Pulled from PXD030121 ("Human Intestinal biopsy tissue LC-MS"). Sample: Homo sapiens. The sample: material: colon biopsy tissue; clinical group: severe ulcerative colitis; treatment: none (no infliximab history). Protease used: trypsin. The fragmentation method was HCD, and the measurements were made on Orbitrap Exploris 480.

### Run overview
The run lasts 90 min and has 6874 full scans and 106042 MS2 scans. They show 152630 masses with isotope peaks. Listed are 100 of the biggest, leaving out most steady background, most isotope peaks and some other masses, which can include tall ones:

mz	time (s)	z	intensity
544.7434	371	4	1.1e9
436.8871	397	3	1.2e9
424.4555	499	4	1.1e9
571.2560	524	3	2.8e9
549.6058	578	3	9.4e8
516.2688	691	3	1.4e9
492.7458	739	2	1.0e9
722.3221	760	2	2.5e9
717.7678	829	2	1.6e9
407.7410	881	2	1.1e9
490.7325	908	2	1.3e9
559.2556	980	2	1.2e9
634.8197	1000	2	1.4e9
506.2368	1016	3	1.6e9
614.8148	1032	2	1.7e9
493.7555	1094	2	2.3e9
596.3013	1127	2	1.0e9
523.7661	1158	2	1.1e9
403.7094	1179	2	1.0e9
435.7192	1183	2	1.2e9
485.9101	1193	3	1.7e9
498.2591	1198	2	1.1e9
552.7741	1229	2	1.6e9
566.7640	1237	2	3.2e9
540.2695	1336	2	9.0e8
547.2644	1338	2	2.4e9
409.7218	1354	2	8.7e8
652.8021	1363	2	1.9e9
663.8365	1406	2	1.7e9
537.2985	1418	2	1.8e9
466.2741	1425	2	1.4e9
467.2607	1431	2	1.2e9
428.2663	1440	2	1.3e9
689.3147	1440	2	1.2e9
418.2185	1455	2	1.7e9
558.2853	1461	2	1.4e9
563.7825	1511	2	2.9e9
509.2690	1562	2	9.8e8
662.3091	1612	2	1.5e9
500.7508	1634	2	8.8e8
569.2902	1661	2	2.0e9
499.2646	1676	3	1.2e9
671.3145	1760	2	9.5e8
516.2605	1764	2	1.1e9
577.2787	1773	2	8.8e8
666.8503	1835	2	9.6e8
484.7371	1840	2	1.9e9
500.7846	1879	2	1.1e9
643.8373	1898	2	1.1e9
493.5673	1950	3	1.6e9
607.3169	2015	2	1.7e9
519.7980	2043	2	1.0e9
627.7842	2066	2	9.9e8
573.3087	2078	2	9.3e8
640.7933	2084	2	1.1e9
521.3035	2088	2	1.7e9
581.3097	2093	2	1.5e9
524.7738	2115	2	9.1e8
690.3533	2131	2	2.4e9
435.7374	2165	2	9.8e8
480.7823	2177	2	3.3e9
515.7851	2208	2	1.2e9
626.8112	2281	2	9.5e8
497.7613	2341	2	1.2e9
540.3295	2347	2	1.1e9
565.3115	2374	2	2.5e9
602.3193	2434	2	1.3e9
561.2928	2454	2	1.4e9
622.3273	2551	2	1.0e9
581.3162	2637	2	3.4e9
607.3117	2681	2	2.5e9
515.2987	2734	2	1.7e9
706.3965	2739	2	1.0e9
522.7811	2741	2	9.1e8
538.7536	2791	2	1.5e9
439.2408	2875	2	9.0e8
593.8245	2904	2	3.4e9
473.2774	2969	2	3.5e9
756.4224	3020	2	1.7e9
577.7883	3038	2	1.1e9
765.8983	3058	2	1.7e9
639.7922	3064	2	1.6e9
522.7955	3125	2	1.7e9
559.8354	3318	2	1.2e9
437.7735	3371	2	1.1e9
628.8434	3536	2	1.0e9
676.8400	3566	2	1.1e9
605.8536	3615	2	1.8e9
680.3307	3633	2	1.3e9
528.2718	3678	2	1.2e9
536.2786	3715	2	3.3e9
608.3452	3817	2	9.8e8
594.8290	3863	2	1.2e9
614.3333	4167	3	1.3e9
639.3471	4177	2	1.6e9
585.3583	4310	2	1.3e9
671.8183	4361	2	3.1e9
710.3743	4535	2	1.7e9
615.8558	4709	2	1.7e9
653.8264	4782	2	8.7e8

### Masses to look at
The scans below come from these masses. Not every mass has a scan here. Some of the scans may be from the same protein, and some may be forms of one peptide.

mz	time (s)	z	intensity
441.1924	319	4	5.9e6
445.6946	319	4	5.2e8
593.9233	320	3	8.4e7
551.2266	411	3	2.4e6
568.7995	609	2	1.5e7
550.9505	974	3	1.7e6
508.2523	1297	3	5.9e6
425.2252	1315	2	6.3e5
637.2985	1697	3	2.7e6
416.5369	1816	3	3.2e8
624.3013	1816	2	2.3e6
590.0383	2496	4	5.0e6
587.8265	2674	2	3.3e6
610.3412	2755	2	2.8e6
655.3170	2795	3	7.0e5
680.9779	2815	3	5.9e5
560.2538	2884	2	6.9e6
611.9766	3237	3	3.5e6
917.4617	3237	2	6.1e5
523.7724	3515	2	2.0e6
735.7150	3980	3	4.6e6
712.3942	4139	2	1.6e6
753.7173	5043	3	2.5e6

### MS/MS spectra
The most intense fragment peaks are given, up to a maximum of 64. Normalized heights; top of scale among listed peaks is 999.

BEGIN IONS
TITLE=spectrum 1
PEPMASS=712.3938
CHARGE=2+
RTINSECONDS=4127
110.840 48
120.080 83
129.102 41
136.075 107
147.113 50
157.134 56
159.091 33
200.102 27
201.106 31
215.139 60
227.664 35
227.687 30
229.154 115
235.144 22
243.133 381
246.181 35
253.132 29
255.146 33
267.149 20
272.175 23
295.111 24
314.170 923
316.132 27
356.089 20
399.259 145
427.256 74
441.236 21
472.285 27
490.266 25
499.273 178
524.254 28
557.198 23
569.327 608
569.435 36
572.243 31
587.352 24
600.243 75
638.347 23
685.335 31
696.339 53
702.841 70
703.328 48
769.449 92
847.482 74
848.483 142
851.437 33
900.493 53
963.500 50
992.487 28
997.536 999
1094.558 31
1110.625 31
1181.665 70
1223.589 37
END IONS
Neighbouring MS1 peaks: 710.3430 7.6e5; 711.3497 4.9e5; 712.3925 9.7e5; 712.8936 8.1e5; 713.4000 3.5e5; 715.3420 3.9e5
Proposed peptide: LEAIPMSIPPEVK
Confidence: 99%
Close rivals: none
Fragment matches: 997.54: y9, 314.17: b3, 569.33: y5, 243.13: b2, 499.27: y9(2+), 399.26: a4, 229.15: y2-17, 769.45: y7, 427.26: b4, 1181.67: y11, 215.14: a2, 900.49: y8, 147.11: y1, 129.10: y1-18, 246.18: y2, 1110.63: y10, 472.29: y4, 316.13: PMS internal, 490.27: y9-18(2+)

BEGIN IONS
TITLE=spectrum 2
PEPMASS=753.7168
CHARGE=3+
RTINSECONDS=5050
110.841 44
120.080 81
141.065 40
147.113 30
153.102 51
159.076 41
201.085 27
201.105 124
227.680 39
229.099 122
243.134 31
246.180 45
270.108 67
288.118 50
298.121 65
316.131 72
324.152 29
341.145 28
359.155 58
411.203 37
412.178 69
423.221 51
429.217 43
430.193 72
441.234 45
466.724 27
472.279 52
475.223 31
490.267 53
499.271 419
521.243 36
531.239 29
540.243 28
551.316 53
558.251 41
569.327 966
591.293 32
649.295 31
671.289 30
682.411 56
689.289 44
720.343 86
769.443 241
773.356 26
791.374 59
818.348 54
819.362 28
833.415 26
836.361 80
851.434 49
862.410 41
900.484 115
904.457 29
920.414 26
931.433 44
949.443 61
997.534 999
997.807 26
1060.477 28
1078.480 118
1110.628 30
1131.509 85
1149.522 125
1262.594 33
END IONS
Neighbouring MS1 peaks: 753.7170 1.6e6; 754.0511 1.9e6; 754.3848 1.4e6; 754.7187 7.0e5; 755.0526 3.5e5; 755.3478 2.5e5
Against scan 1, this peptide measures about 835.36 Da heavier. The peaks in common include that scan's y2, y4, y5, y7, y8, y9, y9(2+) and y10. Shifted by that mass: that scan's b2 to 1078.48 (b11 here), b3 to 1149.52 (b12 here), b4 to 1262.59 (b13 here).
Proposed peptide: GTEAAGAMFLEAIPMSIPPEVK
Confidence: 99%
Close rivals: none
Fragment matches: 997.53: y9, 569.33: y5, 499.27: y9(2+), 769.44: y7, 1149.52: b12, 201.11: PM-28 internal, 229.10: PM internal, 1078.48: b11, 900.48: y8, 1131.51: b12-18, 120.08: imm. F, 836.36: b9, 430.19: b5, 316.13: PMS internal, 412.18: b5-18, 270.11: b3-18, 298.12: PMS-18 internal, 949.44: b10, 359.16: b4, 682.41: y6, 818.35: b9-18, 551.32: y5-18, 490.27: y9-18(2+), 472.28: y4, 423.22: PPEV internal, 288.12: b3, 246.18: y2, 689.29: b8, 931.43: b10-18, 429.22: IPMS internal, 159.08: b2, 558.25: b7, 141.07: b2-18, 521.24: MFLE internal, 1262.59: b13, 243.13: LE internal, 1110.63: y10, 147.11: y1, 324.15: PPE internal, 1060.48: b11-18, 540.24: b7-18, 341.15: b4-18, 201.09: EA internal

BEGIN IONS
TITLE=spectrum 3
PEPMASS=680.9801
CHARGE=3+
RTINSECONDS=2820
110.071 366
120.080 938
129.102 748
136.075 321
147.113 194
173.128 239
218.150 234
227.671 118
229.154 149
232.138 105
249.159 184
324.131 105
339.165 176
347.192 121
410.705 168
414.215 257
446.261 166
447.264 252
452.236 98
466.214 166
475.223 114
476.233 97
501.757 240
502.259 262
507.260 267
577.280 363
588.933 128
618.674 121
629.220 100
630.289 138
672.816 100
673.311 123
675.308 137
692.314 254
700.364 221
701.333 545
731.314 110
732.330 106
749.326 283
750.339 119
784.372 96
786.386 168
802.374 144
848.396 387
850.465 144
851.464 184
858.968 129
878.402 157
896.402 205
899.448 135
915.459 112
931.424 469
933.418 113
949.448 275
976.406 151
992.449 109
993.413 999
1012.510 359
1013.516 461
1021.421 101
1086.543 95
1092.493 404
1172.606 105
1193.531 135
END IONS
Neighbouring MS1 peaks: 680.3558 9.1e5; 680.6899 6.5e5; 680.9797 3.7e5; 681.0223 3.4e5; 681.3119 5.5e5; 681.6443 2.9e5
Proposed peptide: LYHSEAFTVN(-17.03)FGDTEEAK
Confidence: 40%
Close rivals: other - 60%
Fragment matches: 993.41: y9, 120.08: imm. F, 129.10: y1-18, 701.33: b6, 931.42: b8-18, 1092.49: y10, 848.40: b7, 110.07: imm. H, 577.28: y5, 136.08: imm. Y, 749.33: y7, 949.45: b8, 414.22: b3, 692.31: y6, 218.15: y2, 896.40: y8, 147.11: y1, 249.16: a2, 466.21: b8-18(2+), 878.40: y8-18, 976.41: y9-17, 630.29: b5, 675.31: b12(2+), 1193.53: y11, 347.19: y3, 475.22: b8(2+), 731.31: y7-18, 476.23: y4

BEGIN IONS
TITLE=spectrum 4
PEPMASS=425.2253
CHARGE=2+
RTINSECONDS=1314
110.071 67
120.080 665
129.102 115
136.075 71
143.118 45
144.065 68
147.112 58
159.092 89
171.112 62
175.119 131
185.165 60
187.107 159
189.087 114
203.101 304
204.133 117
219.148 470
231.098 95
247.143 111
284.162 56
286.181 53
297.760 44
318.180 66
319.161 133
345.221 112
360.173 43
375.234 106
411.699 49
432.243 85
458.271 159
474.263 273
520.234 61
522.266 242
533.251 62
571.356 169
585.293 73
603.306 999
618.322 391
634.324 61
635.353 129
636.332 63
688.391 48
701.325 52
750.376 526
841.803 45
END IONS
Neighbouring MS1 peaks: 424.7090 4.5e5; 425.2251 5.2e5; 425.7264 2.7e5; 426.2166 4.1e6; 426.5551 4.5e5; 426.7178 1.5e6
Proposed peptide: VFEEIGR
Confidence: 99%
Close rivals: none
Fragment matches: 603.31: y5, 120.08: imm. F, 750.38: y6, 219.15: a2, 618.32: b5, 474.26: y4, 175.12: y1, 345.22: y3, 247.14: b2, 585.29: y5-18, 171.11: IG internal, 143.12: IG-28 internal

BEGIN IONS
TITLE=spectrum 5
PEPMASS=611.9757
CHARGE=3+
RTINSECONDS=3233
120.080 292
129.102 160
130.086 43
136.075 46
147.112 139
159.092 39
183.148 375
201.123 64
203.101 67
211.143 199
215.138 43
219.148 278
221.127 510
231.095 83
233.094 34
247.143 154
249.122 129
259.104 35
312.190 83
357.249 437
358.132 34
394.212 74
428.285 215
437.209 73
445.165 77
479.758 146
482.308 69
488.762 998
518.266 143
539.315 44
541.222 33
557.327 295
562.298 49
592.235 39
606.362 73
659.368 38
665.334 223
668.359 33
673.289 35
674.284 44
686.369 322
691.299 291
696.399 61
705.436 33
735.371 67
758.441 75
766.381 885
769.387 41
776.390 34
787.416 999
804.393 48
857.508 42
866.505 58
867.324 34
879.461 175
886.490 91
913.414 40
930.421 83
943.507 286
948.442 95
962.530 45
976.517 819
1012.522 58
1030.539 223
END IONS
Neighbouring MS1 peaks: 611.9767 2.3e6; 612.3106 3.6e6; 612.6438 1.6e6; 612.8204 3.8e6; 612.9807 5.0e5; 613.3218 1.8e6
Proposed peptide: VFSNGADLSGVTEEAPLK
Confidence: 99%
Close rivals: none
Fragment matches: 787.42: y7, 357.25: y3, 183.15: PL-28 internal, 686.37: y6, 557.33: y5, 120.08: imm. F, 691.30: b7, 943.51: y9, 219.15: a2, 1030.54: y10, 428.29: y4, 211.14: PL internal, 129.10: y1-18, 247.14: b2, 147.11: y1, 948.44: b10, 886.49: y8, 930.42: b10-18, 231.10: TE internal, 394.21: y7(2+), 203.10: TE-28 internal, 201.12: LS internal, 1012.52: y10-18, 804.39: b8, 539.32: y5-18, 130.09: y1-17, 259.10: SNG internal, 673.29: b7-18, 776.39: a8, 358.13: NGAD internal, 668.36: y6-18

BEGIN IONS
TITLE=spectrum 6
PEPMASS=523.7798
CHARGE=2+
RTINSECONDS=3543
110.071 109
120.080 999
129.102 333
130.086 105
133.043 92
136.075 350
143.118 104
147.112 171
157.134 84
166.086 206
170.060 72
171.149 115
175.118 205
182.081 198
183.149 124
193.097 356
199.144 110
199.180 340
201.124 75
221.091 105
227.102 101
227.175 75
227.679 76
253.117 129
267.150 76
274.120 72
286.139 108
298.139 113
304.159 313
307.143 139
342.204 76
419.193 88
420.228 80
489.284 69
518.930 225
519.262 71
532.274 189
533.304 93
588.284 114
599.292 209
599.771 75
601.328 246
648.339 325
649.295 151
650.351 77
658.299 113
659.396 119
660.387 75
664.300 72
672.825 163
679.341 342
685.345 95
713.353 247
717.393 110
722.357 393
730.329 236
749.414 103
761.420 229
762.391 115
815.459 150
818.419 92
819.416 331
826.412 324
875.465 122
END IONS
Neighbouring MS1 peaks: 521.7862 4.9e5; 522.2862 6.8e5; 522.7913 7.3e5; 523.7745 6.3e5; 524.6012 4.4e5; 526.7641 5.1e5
Proposed peptide: GDIIDIIC(+57.02)K
Confidence: 90%
Close rivals: none
Fragment matches: 129.10: y1-18, 648.34: y5, 761.42: y6, 147.11: y1, 307.14: y2, 286.14: b3, 130.09: y1-17, 533.30: y4, 133.04: imm. C(cam), 420.23: y3

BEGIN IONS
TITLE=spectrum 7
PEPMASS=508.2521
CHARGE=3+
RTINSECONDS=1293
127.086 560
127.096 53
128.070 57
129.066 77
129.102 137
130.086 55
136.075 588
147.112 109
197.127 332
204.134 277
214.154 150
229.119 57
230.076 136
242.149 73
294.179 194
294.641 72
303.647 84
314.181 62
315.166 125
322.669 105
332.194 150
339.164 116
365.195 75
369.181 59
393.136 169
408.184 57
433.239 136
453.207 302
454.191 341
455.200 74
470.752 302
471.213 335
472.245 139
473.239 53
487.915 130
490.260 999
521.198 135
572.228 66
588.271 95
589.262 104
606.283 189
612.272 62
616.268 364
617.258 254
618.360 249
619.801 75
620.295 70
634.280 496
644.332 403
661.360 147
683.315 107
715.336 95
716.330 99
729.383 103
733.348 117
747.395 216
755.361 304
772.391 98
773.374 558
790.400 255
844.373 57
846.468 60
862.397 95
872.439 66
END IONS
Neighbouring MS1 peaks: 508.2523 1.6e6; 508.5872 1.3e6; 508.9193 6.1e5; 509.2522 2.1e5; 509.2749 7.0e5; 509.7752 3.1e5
Proposed peptide: QINDYVEK(+43.01)GTQGK
Confidence: 90%
Close rivals: none
Fragment matches: 490.26: y5, 136.08: imm. Y, 773.37: y7-17, 634.28: b5, 644.33: y6-17, 616.27: b5-18, 454.19: b4-17, 471.21: b4, 453.21: b4-18, 204.13: y2, 790.40: y7, 617.26: b5-17, 606.28: a5, 393.14: NDY internal, 214.15: a2, 332.19: y3, 661.36: y6, 472.25: y5-18, 129.10: y1-18, 230.08: ND internal, 433.24: y4, 315.17: y3-17, 733.35: b6, 339.16: b3-17, 147.11: y1, 322.67: y6-17(2+), 772.39: y7-18, 862.40: b7, 715.34: b6-18, 242.15: b2, 872.44: y8-17, 314.18: y3-18, 844.37: b7-18, 229.12: VE internal, 130.09: y1-17

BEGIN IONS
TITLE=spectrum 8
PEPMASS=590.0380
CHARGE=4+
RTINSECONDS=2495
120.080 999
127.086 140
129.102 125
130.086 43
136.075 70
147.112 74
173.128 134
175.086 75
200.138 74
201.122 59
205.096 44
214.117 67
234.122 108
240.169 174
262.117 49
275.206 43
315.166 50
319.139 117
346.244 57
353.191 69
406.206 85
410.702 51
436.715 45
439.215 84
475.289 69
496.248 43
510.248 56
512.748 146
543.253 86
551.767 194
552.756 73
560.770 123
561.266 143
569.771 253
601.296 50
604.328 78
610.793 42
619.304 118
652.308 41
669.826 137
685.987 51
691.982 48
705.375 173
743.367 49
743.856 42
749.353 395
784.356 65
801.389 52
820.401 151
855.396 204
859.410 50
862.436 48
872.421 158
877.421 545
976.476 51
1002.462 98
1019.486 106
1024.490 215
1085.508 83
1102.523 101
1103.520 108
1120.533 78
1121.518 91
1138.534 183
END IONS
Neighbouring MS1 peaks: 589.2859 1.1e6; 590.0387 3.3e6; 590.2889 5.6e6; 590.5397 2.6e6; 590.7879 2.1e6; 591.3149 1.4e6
Proposed peptide: K(+43.01)LYHSEAFTVNFGDTEEAKK
Confidence: 70%
Close rivals: (+43.01)-KLYHSEAFTVNFGDTEEAKK - 20%
Localization is not certain.
Fragment matches for the first candidate: 120.08: imm. F, 877.42: y8, 569.77: y10(2+), 1024.49: y9, 855.40: b7-17, 551.77: b9-18(2+), 1138.53: y10, 705.38: y6, 872.42: b7, 820.40: y7, 512.75: y9(2+), 669.83: y12(2+), 173.13: TV-28 internal, 129.10: y1-18, 560.77: b9(2+), 619.30: y11(2+), 319.14: NFG internal, 234.12: NF-28 internal, 1103.52: b9-17, 1019.49: b8, 1102.52: b9-18, 1002.46: b8-17, 439.22: y8(2+), 604.33: y5, 1120.53: b9, 147.11: y1, 200.14: AK internal, 136.08: imm. Y, 353.19: y6(2+), 475.29: y4, 214.12: VN internal, 784.36: b6-17, 201.12: TV internal, 346.24: y3, 510.25: b8(2+), 801.39: b6, 410.70: y7(2+), 601.30: b10-18(2+), 315.17: TVN internal, 859.41: y8-18, 743.37: y13(2+), 262.12: NF internal, 436.72: b7(2+), 205.10: FG internal, 130.09: y1-17, 275.21: y2, 610.79: y11-17(2+)

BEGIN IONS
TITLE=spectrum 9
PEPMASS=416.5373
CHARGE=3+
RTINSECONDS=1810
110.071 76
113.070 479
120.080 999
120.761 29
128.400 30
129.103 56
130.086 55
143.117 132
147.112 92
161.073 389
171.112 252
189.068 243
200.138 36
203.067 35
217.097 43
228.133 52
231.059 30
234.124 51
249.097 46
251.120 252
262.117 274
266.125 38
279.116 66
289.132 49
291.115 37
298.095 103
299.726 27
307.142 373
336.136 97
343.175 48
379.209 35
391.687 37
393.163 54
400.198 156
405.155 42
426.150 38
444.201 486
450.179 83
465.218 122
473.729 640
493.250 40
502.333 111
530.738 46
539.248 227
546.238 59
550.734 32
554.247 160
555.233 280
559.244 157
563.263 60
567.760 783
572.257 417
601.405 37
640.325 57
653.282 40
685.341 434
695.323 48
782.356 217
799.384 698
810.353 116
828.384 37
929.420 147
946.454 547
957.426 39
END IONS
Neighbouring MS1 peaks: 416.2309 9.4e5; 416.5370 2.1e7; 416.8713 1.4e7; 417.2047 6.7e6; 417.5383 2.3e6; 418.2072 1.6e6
Proposed peptide: LGMFNIQHC(+57.02)K
Confidence: 99%
Close rivals: none
Fragment matches: 120.08: imm. F, 567.76: y9(2+), 799.38: y6, 473.73: y7(2+), 946.45: y7, 444.20: y3, 685.34: y5, 572.26: y4, 161.07: GM-28 internal, 307.14: y2, 555.23: y4-17, 262.12: FN internal, 171.11: b2, 251.12: MF-28 internal, 189.07: GM internal, 539.25: y8(2+), 782.36: y6-17, 554.25: y4-18, 559.24: y9-17(2+), 400.20: y6(2+), 929.42: y7-17, 143.12: a2, 465.22: y7-17(2+), 298.10: HC(+57.02) internal, 336.14: GMF internal, 147.11: y1, 450.18: GMFN internal, 110.07: imm. H, 279.12: MF internal, 563.26: b5, 546.24: b5-17, 129.10: y1-18, 130.09: y1-17, 228.13: NI internal, 234.12: FN-28 internal, 289.13: y2-18, 343.18: y5(2+), 530.74: y8-17(2+), 493.25: NIQH internal, 426.15: QHC(+57.02) internal, 266.13: QH internal, 391.69: y6-17(2+), 200.14: NI-28 internal, 379.21: IQH internal

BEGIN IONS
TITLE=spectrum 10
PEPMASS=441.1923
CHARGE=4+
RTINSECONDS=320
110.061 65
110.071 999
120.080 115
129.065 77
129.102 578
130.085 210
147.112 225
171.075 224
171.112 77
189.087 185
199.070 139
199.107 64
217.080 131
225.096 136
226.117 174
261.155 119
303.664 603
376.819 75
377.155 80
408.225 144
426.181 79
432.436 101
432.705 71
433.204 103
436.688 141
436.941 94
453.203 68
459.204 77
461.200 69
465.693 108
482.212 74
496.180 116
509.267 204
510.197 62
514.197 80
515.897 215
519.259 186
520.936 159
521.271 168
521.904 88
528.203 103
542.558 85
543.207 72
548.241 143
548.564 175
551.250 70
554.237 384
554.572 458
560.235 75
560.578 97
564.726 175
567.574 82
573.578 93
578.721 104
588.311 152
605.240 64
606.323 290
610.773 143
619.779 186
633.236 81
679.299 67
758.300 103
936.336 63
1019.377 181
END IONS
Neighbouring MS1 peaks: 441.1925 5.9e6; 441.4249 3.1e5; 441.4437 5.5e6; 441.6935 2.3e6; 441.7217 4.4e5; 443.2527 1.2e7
Proposed peptide: unassigned

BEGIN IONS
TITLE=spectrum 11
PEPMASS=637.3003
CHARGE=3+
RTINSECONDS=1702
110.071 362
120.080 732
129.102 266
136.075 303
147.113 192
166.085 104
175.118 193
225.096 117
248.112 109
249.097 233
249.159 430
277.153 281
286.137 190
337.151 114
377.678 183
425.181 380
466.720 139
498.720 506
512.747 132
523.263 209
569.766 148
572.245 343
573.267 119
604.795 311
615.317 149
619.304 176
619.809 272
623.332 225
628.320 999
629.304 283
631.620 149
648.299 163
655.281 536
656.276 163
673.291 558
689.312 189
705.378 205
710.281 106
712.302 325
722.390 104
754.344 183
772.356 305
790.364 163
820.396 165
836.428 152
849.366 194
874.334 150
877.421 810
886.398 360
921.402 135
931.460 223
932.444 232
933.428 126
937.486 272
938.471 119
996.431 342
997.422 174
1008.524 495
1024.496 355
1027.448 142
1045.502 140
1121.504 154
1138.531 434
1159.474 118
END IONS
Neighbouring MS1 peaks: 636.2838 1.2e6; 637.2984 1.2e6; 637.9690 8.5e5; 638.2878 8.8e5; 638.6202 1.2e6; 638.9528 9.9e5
Proposed peptide: HSEAFTVNFGDTEEAKK
Confidence: 99%
Close rivals: none
Fragment matches: 877.42: y8, 120.08: imm. F, 673.29: b6, 655.28: b6-18, 1138.53: y10, 425.18: b4, 110.07: imm. H, 886.40: b8, 1024.50: y9, 572.25: b5, 772.36: b7, 129.10: y1-18, 705.38: y6, 147.11: y1, 754.34: b7-18, 377.68: b7-18(2+), 619.30: y11(2+), 820.40: y7, 1121.50: y10-17, 631.62: parent-17(3+), 569.77: y10(2+), 512.75: y9(2+), 225.10: b2, 337.15: b6(2+)

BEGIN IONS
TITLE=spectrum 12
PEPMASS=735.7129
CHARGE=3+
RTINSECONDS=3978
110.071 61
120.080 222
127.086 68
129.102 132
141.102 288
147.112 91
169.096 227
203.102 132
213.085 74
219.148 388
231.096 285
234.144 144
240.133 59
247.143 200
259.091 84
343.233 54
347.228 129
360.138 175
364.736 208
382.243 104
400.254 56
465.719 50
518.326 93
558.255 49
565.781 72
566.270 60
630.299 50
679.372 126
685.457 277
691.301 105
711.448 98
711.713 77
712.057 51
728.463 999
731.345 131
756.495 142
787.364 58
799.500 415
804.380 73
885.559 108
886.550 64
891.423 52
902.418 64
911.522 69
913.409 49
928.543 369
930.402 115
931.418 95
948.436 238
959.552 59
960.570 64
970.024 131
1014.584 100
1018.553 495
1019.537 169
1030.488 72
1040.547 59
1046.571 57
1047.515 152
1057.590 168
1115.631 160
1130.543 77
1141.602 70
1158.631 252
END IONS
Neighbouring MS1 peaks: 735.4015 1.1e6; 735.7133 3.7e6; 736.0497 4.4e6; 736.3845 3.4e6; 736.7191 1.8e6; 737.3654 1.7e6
Against scan 5, the neutral mass is about 371.21 Da heavier. Shared peaks include that scan's b2, b7, b8, b10 and y1. Shifted by that mass: scan 5's y3 to 728.46 (y6 here), y4 to 799.50 (y7 here), y5 to 928.54 (y8 here), y6 to 1057.59 (y9 here), y7 to 1158.63 (y10 here).
Proposed peptide: VFSNGADLSGVTEEAPLK(+43.01)LSK
Confidence: 90%
Close rivals: none
Fragment matches: 728.46: y6, 799.50: y7, 219.15: a2, 928.54: y8, 141.10: AP-28 internal, 231.10: TE internal, 1158.63: y10, 948.44: b10, 169.10: AP internal, 120.08: imm. F, 364.74: y6(2+), 247.14: b2, 360.14: TEE internal, 1057.59: y9, 1047.52: b11, 234.14: y2, 203.10: TE-28 internal, 129.10: y1-18, 347.23: y3, 691.30: b7, 382.24: PLK(+43.01) internal, 931.42: b10-17, 518.33: y4, 147.11: y1, 259.09: EE internal, 1130.54: b12-18, 213.09: TE-18 internal, 804.38: b8, 1030.49: b11-17, 1141.60: y10-17, 911.52: y8-17, 787.36: b8-17, 400.25: y7(2+), 891.42: b9

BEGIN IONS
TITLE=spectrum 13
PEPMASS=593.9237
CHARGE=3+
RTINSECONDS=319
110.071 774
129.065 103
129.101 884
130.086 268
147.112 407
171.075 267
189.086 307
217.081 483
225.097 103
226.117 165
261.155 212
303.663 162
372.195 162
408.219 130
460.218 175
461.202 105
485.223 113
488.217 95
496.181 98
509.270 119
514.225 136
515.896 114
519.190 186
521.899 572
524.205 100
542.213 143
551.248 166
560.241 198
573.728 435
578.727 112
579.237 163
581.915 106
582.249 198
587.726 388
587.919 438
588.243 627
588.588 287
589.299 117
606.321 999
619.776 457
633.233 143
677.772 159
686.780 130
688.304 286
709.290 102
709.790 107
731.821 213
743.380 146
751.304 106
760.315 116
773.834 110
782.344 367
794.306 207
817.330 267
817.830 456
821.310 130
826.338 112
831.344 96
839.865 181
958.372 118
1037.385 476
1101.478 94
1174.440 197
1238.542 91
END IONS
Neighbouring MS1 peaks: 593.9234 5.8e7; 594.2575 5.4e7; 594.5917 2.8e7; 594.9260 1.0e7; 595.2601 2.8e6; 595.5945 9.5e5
Proposed peptide: TDTSHHDQDHPTFNK
Confidence: 99%
Close rivals: none
Fragment matches: 606.32: y5, 129.10: y1-18, 110.07: imm. H, 588.24: parent-17(3+), 521.90: y13(3+), 217.08: b2, 1037.39: b9, 619.78: y10(2+), 817.83: b14(2+)+i, 587.92: parent-18(3+), 147.11: y1, 587.73: b10(2+), 782.34: y13(2+), 189.09: a2, 688.30: y11(2+), 130.09: y1-17, 817.33: b14(2+), 731.82: y12(2+), 261.16: y2, 794.31: b7, 560.24: y14(3+), 1174.44: b10, 519.19: b9(2+), 839.87: y14(2+), 460.22: PTFN internal, 551.25: y9(2+), 303.66: y5(2+), 372.20: y6(2+), 677.77: b12-18(2+), 743.38: y6, 542.21: b5, 514.23: a5, 686.78: b12(2+), 408.22: y3, 509.27: y4, 589.30: y5-17, 760.32: b13(2+), 485.22: y8-17(2+), 578.73: b10-18(2+), 773.83: y13-17(2+), 751.30: b13-18(2+), 225.10: SH internal, 524.21: b5-18, 831.34: y14-17(2+), 488.22: y12(3+), 1101.48: y9, 1238.54: y10

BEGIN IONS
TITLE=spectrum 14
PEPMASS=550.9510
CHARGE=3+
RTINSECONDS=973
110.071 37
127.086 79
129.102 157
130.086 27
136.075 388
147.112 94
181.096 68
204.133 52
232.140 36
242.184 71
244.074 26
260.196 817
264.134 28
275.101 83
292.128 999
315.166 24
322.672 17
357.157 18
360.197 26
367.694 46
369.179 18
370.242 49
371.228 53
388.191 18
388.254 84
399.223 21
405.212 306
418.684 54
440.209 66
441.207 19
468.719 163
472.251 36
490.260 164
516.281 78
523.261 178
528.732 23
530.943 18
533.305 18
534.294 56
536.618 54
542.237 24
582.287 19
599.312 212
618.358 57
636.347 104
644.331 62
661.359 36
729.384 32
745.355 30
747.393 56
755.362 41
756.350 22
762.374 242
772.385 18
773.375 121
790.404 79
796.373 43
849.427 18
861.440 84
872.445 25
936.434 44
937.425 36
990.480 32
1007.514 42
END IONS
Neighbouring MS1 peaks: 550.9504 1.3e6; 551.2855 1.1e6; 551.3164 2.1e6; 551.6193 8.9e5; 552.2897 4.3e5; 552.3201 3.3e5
Relative to scan 7, the neutral mass is about 128.10 Da heavier. The peaks in common include scan 7's y1, y2, y5, y6 and y7. Shifted by that mass: scan 7's b2 to 370.24 (b3 here), b4 to 599.31 (b5 here), b5 to 762.37 (b6 here), b6 to 861.44 (b7 here), b7 to 990.48 (b8 here).
Proposed peptide: KQINDYVEK(+43.01)GTQGK
Confidence: 90%
Close rivals: none
Fragment matches: 136.08: imm. Y, 762.37: b6, 599.31: b5, 490.26: y5, 129.10: y1-18, 773.38: y7-17, 147.11: y1, 861.44: b7, 790.40: y7, 644.33: y6-17, 204.13: y2, 370.24: b3, 472.25: y5-18, 661.36: y6, 990.48: b8, 130.09: y1-17, 872.45: y8-17, 315.17: y3-17, 582.29: b5-17, 772.39: y7-18, 322.67: y6-17(2+)

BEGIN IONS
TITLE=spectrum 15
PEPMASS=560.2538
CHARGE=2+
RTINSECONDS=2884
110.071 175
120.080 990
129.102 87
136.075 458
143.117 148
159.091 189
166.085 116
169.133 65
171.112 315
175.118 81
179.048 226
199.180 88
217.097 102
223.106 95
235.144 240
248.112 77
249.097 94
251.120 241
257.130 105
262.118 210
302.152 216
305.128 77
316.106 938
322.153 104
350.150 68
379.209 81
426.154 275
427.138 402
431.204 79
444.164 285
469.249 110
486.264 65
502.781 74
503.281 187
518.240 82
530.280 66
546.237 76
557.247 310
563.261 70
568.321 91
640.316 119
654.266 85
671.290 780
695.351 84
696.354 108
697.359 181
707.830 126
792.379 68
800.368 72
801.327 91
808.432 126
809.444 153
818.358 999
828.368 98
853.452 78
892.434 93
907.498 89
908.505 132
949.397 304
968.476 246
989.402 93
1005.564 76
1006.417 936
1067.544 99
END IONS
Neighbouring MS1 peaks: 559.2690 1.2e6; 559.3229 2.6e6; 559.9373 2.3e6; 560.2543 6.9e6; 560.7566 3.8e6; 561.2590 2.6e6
Relative to scan 9, the neutral mass is about 128.10 Da lighter. The peaks in common include that scan's b2 and b5. Moved by the same mass: scan 9's y2 to 179.05 (y1 here), y3 to 316.11 (y2 here), y4 to 444.16 (y3 here), y5 to 557.25 (y4 here), y6 to 671.29 (y5 here).
Proposed peptide: LGMFNIQHC(+57.02)
Confidence: 99%
Close rivals: none
Fragment matches: 818.36: y6, 120.08: imm. F, 316.11: y2, 1006.42: y8, 671.29: y5, 427.14: y3-17, 171.11: b2, 557.25: y4, 949.40: y7, 444.16: y3, 426.15: y3-18, 179.05: y1, 302.15: b3, 262.12: FN internal, 110.07: imm. H, 143.12: a2, 801.33: y6-17, 654.27: y5-17, 379.21: IQH internal, 546.24: b5-17, 563.26: b5

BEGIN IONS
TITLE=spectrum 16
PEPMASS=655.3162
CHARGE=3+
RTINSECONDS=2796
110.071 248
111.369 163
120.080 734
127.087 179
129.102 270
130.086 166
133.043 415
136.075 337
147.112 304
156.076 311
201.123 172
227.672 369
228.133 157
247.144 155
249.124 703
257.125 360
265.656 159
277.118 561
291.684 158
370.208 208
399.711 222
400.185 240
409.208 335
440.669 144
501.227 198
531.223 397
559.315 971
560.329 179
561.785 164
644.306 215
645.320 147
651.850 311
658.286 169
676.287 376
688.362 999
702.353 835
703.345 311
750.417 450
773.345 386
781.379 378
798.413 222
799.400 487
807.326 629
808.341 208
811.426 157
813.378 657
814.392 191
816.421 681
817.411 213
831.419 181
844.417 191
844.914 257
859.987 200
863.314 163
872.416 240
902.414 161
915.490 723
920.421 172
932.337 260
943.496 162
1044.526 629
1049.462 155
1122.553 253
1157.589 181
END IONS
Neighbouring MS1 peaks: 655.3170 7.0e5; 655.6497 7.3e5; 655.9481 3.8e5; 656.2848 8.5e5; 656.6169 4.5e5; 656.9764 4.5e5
Proposed peptide: FEPSSQMIEVQEGQNLK
Confidence: 99%
Close rivals: none
Fragment matches: 688.36: y6, 559.32: y5, 120.08: imm. F, 915.49: y8, 249.12: a2, 816.42: y7, 807.33: b7, 1044.53: y9, 277.12: b2, 799.40: y7-17, 531.22: PSSQM internal, 676.29: b6, 147.11: y1, 129.10: y1-18, 844.91: y15(2+)+i, 400.19: PSSQ internal, 399.71: y7-18(2+), 798.41: y7-18, 644.31: PSSQMI internal, 844.42: y15(2+), 920.42: b8, 658.29: b6-18, 130.09: y1-17, 902.41: b8-18, 228.13: VQ internal, 1049.46: b9

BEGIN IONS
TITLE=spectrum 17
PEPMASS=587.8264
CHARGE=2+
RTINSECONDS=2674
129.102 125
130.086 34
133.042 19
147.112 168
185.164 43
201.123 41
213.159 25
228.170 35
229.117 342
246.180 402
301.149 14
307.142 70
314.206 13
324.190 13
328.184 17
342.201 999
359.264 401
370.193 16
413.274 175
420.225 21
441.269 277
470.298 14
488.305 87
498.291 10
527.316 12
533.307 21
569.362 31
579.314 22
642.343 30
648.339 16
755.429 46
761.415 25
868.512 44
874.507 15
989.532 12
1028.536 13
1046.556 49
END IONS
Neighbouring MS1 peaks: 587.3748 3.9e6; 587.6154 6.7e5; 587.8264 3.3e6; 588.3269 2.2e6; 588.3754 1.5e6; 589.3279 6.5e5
Relative to scan 6, the neutral mass is about 128.09 Da heavier. Shared peaks include that scan's y1, y2, y3, y4, y5 and y6.
Proposed peptide: KGDIIDIIC(+57.02)K
Confidence: 99%
Close rivals: none
Fragment matches: 147.11: y1, 129.10: y1-18, 307.14: y2, 1046.56: y9, 755.43: b7, 868.51: b8, 130.09: y1-17, 642.34: b6, 761.42: y6, 579.31: parent-17(2+), 533.31: y4, 420.23: y3, 133.04: imm. C(cam), 648.34: y5, 874.51: y7, 301.15: b3, 1028.54: b9, 989.53: y8, 527.32: b5

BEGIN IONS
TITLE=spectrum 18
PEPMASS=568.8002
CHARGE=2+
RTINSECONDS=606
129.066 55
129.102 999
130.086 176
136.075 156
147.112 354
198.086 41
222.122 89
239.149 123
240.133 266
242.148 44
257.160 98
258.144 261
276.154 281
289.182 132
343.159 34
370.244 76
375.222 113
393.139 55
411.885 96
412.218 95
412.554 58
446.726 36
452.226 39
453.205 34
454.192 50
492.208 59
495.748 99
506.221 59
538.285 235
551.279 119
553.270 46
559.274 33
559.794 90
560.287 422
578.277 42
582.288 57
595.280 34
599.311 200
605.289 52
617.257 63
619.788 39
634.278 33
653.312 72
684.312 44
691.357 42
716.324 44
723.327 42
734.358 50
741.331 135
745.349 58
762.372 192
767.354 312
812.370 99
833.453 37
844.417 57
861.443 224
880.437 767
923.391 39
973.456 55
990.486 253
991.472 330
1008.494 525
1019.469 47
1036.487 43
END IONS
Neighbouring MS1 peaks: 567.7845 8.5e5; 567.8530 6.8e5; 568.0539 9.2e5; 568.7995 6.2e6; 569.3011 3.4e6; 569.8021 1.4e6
Against scan 14, this peptide measures about 514.25 Da lighter. Shared peaks include that scan's b3, b5, b6, b7, b8 and y1. Moved by the same mass: that scan's y7 to 276.15 (y2 here).
Proposed peptide: KQINDYVEK
Confidence: 99%
Close rivals: none
Fragment matches: 129.10: y1-18, 880.44: y7, 1008.49: y8, 560.29: parent-17(2+), 147.11: y1, 991.47: y8-17, 767.35: y6, 276.15: y2, 240.13: b2-17, 258.14: y2-18, 990.49: b8, 538.29: y4, 861.44: b7, 599.31: b5, 762.37: b6, 130.09: y1-17, 136.08: imm. Y, 239.15: b2-18, 375.22: y3, 495.75: b8(2+), 257.16: b2, 559.79: parent-18(2+), 370.24: b3, 653.31: y5, 506.22: INDY internal, 492.21: NDYV internal, 745.35: b6-17, 582.29: b5-17, 844.42: b7-17, 393.14: NDY internal, 973.46: b8-17, 242.15: QI internal, 833.45: a7, 343.16: IND internal

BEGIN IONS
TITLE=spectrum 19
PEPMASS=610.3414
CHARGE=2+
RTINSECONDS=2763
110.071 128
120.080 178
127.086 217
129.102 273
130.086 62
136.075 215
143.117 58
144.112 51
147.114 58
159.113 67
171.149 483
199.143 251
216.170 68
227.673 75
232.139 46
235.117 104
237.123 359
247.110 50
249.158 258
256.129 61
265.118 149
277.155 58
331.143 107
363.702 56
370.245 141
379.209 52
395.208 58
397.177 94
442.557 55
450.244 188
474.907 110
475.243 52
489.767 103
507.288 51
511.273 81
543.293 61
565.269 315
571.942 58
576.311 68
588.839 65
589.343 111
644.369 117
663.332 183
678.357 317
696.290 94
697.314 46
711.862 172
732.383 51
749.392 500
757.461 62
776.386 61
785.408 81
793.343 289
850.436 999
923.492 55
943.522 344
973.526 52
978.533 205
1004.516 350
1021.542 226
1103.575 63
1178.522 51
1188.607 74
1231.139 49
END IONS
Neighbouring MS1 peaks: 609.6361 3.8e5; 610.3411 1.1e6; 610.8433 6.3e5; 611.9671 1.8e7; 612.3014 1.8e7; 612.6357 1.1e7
Proposed peptide: VVK(+43.01)TALDAFGR
Confidence: 90%
Close rivals: none
Fragment matches: 850.44: y8, 749.39: y7, 171.15: a2, 1004.52: y9-17, 678.36: y6, 565.27: y5, 199.14: b2, 1021.54: y9, 450.24: y4, 120.08: imm. F, 370.25: b3, 511.27: y9(2+), 1103.58: y10-17, 379.21: y3, 232.14: y2

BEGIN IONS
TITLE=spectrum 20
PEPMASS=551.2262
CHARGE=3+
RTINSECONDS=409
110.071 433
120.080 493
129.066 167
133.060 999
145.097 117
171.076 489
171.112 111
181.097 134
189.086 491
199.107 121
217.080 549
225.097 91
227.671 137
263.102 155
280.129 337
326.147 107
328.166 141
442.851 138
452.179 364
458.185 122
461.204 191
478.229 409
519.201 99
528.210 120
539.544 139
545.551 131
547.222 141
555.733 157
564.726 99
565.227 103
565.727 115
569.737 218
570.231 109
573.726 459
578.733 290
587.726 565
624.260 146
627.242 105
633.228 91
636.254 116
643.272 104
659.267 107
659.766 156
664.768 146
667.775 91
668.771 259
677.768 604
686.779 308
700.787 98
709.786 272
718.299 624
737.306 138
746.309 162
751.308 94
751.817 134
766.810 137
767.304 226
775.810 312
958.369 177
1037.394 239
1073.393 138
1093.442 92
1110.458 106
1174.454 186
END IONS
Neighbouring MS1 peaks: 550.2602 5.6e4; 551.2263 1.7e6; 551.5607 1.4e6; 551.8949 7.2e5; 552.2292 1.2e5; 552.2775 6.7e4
Relative to scan 13, this peptide measures about 128.09 Da lighter. Shared peaks include that scan's b2, b9, b9(2+), b10, b10(2+) and b12(2+). Moved by the same mass, divided by the ion's charge: that scan's y2 to 133.06 (y1 here), y3 to 280.13 (y2 here), y5 to 478.23 (y4 here), y10 to 1110.46 (y9 here), y10(2+) to 555.73 (y9(2+) here).
Proposed peptide: TDTSHHDQDHPTFN
Confidence: 99%
Close rivals: none
Fragment matches: 133.06: y1, 718.30: y12(2+), 677.77: b12-18(2+), 587.73: b10(2+), 217.08: b2, 120.08: imm. F, 189.09: a2, 110.07: imm. H, 478.23: y4, 280.13: y2, 775.81: y13(2+), 686.78: b12(2+), 578.73: b10-18(2+), 709.79: y12-17(2+), 1037.39: b9, 767.30: y13-17(2+), 461.20: y4-17, 1174.45: b10, 555.73: y9(2+), 659.77: y11-17(2+)+i, 263.10: y2-17, 624.26: y10(2+), 547.22: y9-17(2+), 766.81: y13-18(2+), 181.10: PT-18 internal, 751.82: b13-18(2+)+i, 545.55: parent-17(3+), 199.11: PT internal, 636.25: b11(2+), 171.11: PT-28 internal, 326.15: TSH internal, 659.27: y11-17(2+), 1110.46: y9, 627.24: b11-18(2+), 519.20: b9(2+), 751.31: b13-18(2+), 1093.44: y9-17, 667.78: y11(2+), 225.10: SH internal

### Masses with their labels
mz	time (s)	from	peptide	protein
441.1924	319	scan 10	no label	-
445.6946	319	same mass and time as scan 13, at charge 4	TDTSHHDQDHPTFNK	SERPINA1
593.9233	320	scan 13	TDTSHHDQDHPTFNK	SERPINA1
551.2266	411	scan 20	TDTSHHDQDHPTFN	SERPINA1
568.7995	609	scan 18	KQINDYVEK	SERPINA1
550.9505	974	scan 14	KQINDYVEK(+43.01)GTQGK	SERPINA1
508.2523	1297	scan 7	QINDYVEK(+43.01)GTQGK	SERPINA1
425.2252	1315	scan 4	VFEEIGR	HSD17B4
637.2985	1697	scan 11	HSEAFTVNFGDTEEAKK	SERPINA1
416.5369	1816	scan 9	LGMFNIQHC(+57.02)K	SERPINA1
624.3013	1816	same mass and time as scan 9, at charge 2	LGMFNIQHC(+57.02)K	SERPINA1
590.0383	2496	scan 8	K(+43.01)LYHSEAFTVNFGDTEEAKK (site uncertain)	SERPINA1
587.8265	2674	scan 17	KGDIIDIIC(+57.02)K	SAMSN1
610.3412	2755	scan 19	VVK(+43.01)TALDAFGR	HSD17B4
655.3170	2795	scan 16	FEPSSQMIEVQEGQNLK	NOMO2 (or a close relative)
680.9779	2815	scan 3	LYHSEAFTVN(-17.03)FGDTEEAK (only a guess)	SERPINA1, if the peptide is right
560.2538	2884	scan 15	LGMFNIQHC(+57.02)	SERPINA1
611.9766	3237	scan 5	VFSNGADLSGVTEEAPLK	SERPINA1
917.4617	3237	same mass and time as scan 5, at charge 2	VFSNGADLSGVTEEAPLK	SERPINA1
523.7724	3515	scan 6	GDIIDIIC(+57.02)K	SAMSN1
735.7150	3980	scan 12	VFSNGADLSGVTEEAPLK(+43.01)LSK	SERPINA1
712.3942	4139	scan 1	LEAIPMSIPPEVK	SERPINA1
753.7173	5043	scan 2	GTEAAGAMFLEAIPMSIPPEVK	SERPINA1

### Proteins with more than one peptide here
- Scans 1, 2, 5, 7, 8, 9, 11, 12, 13, 14, 15, 18 and 20: 13 peptides of Alpha-1-antitrypsin (SERPINA1, P01009). These scans cover residues 35-49, 160-192, 248-257, 335-355 and 368-389 of its 418 residues. Scan 3 may belong here too.
- Scans 4 and 19: 2 peptides of Peroxisomal multifunctional enzyme type 2 (HSD17B4, P51659). These scans cover residues 82-92 and 627-633 of its 736 residues.
- Scans 6 and 17: 2 peptides of SAM domain-containing protein SAMSN-1 (SAMSN1, Q9NSI8). These scans cover residues 188-197 of its 373 residues.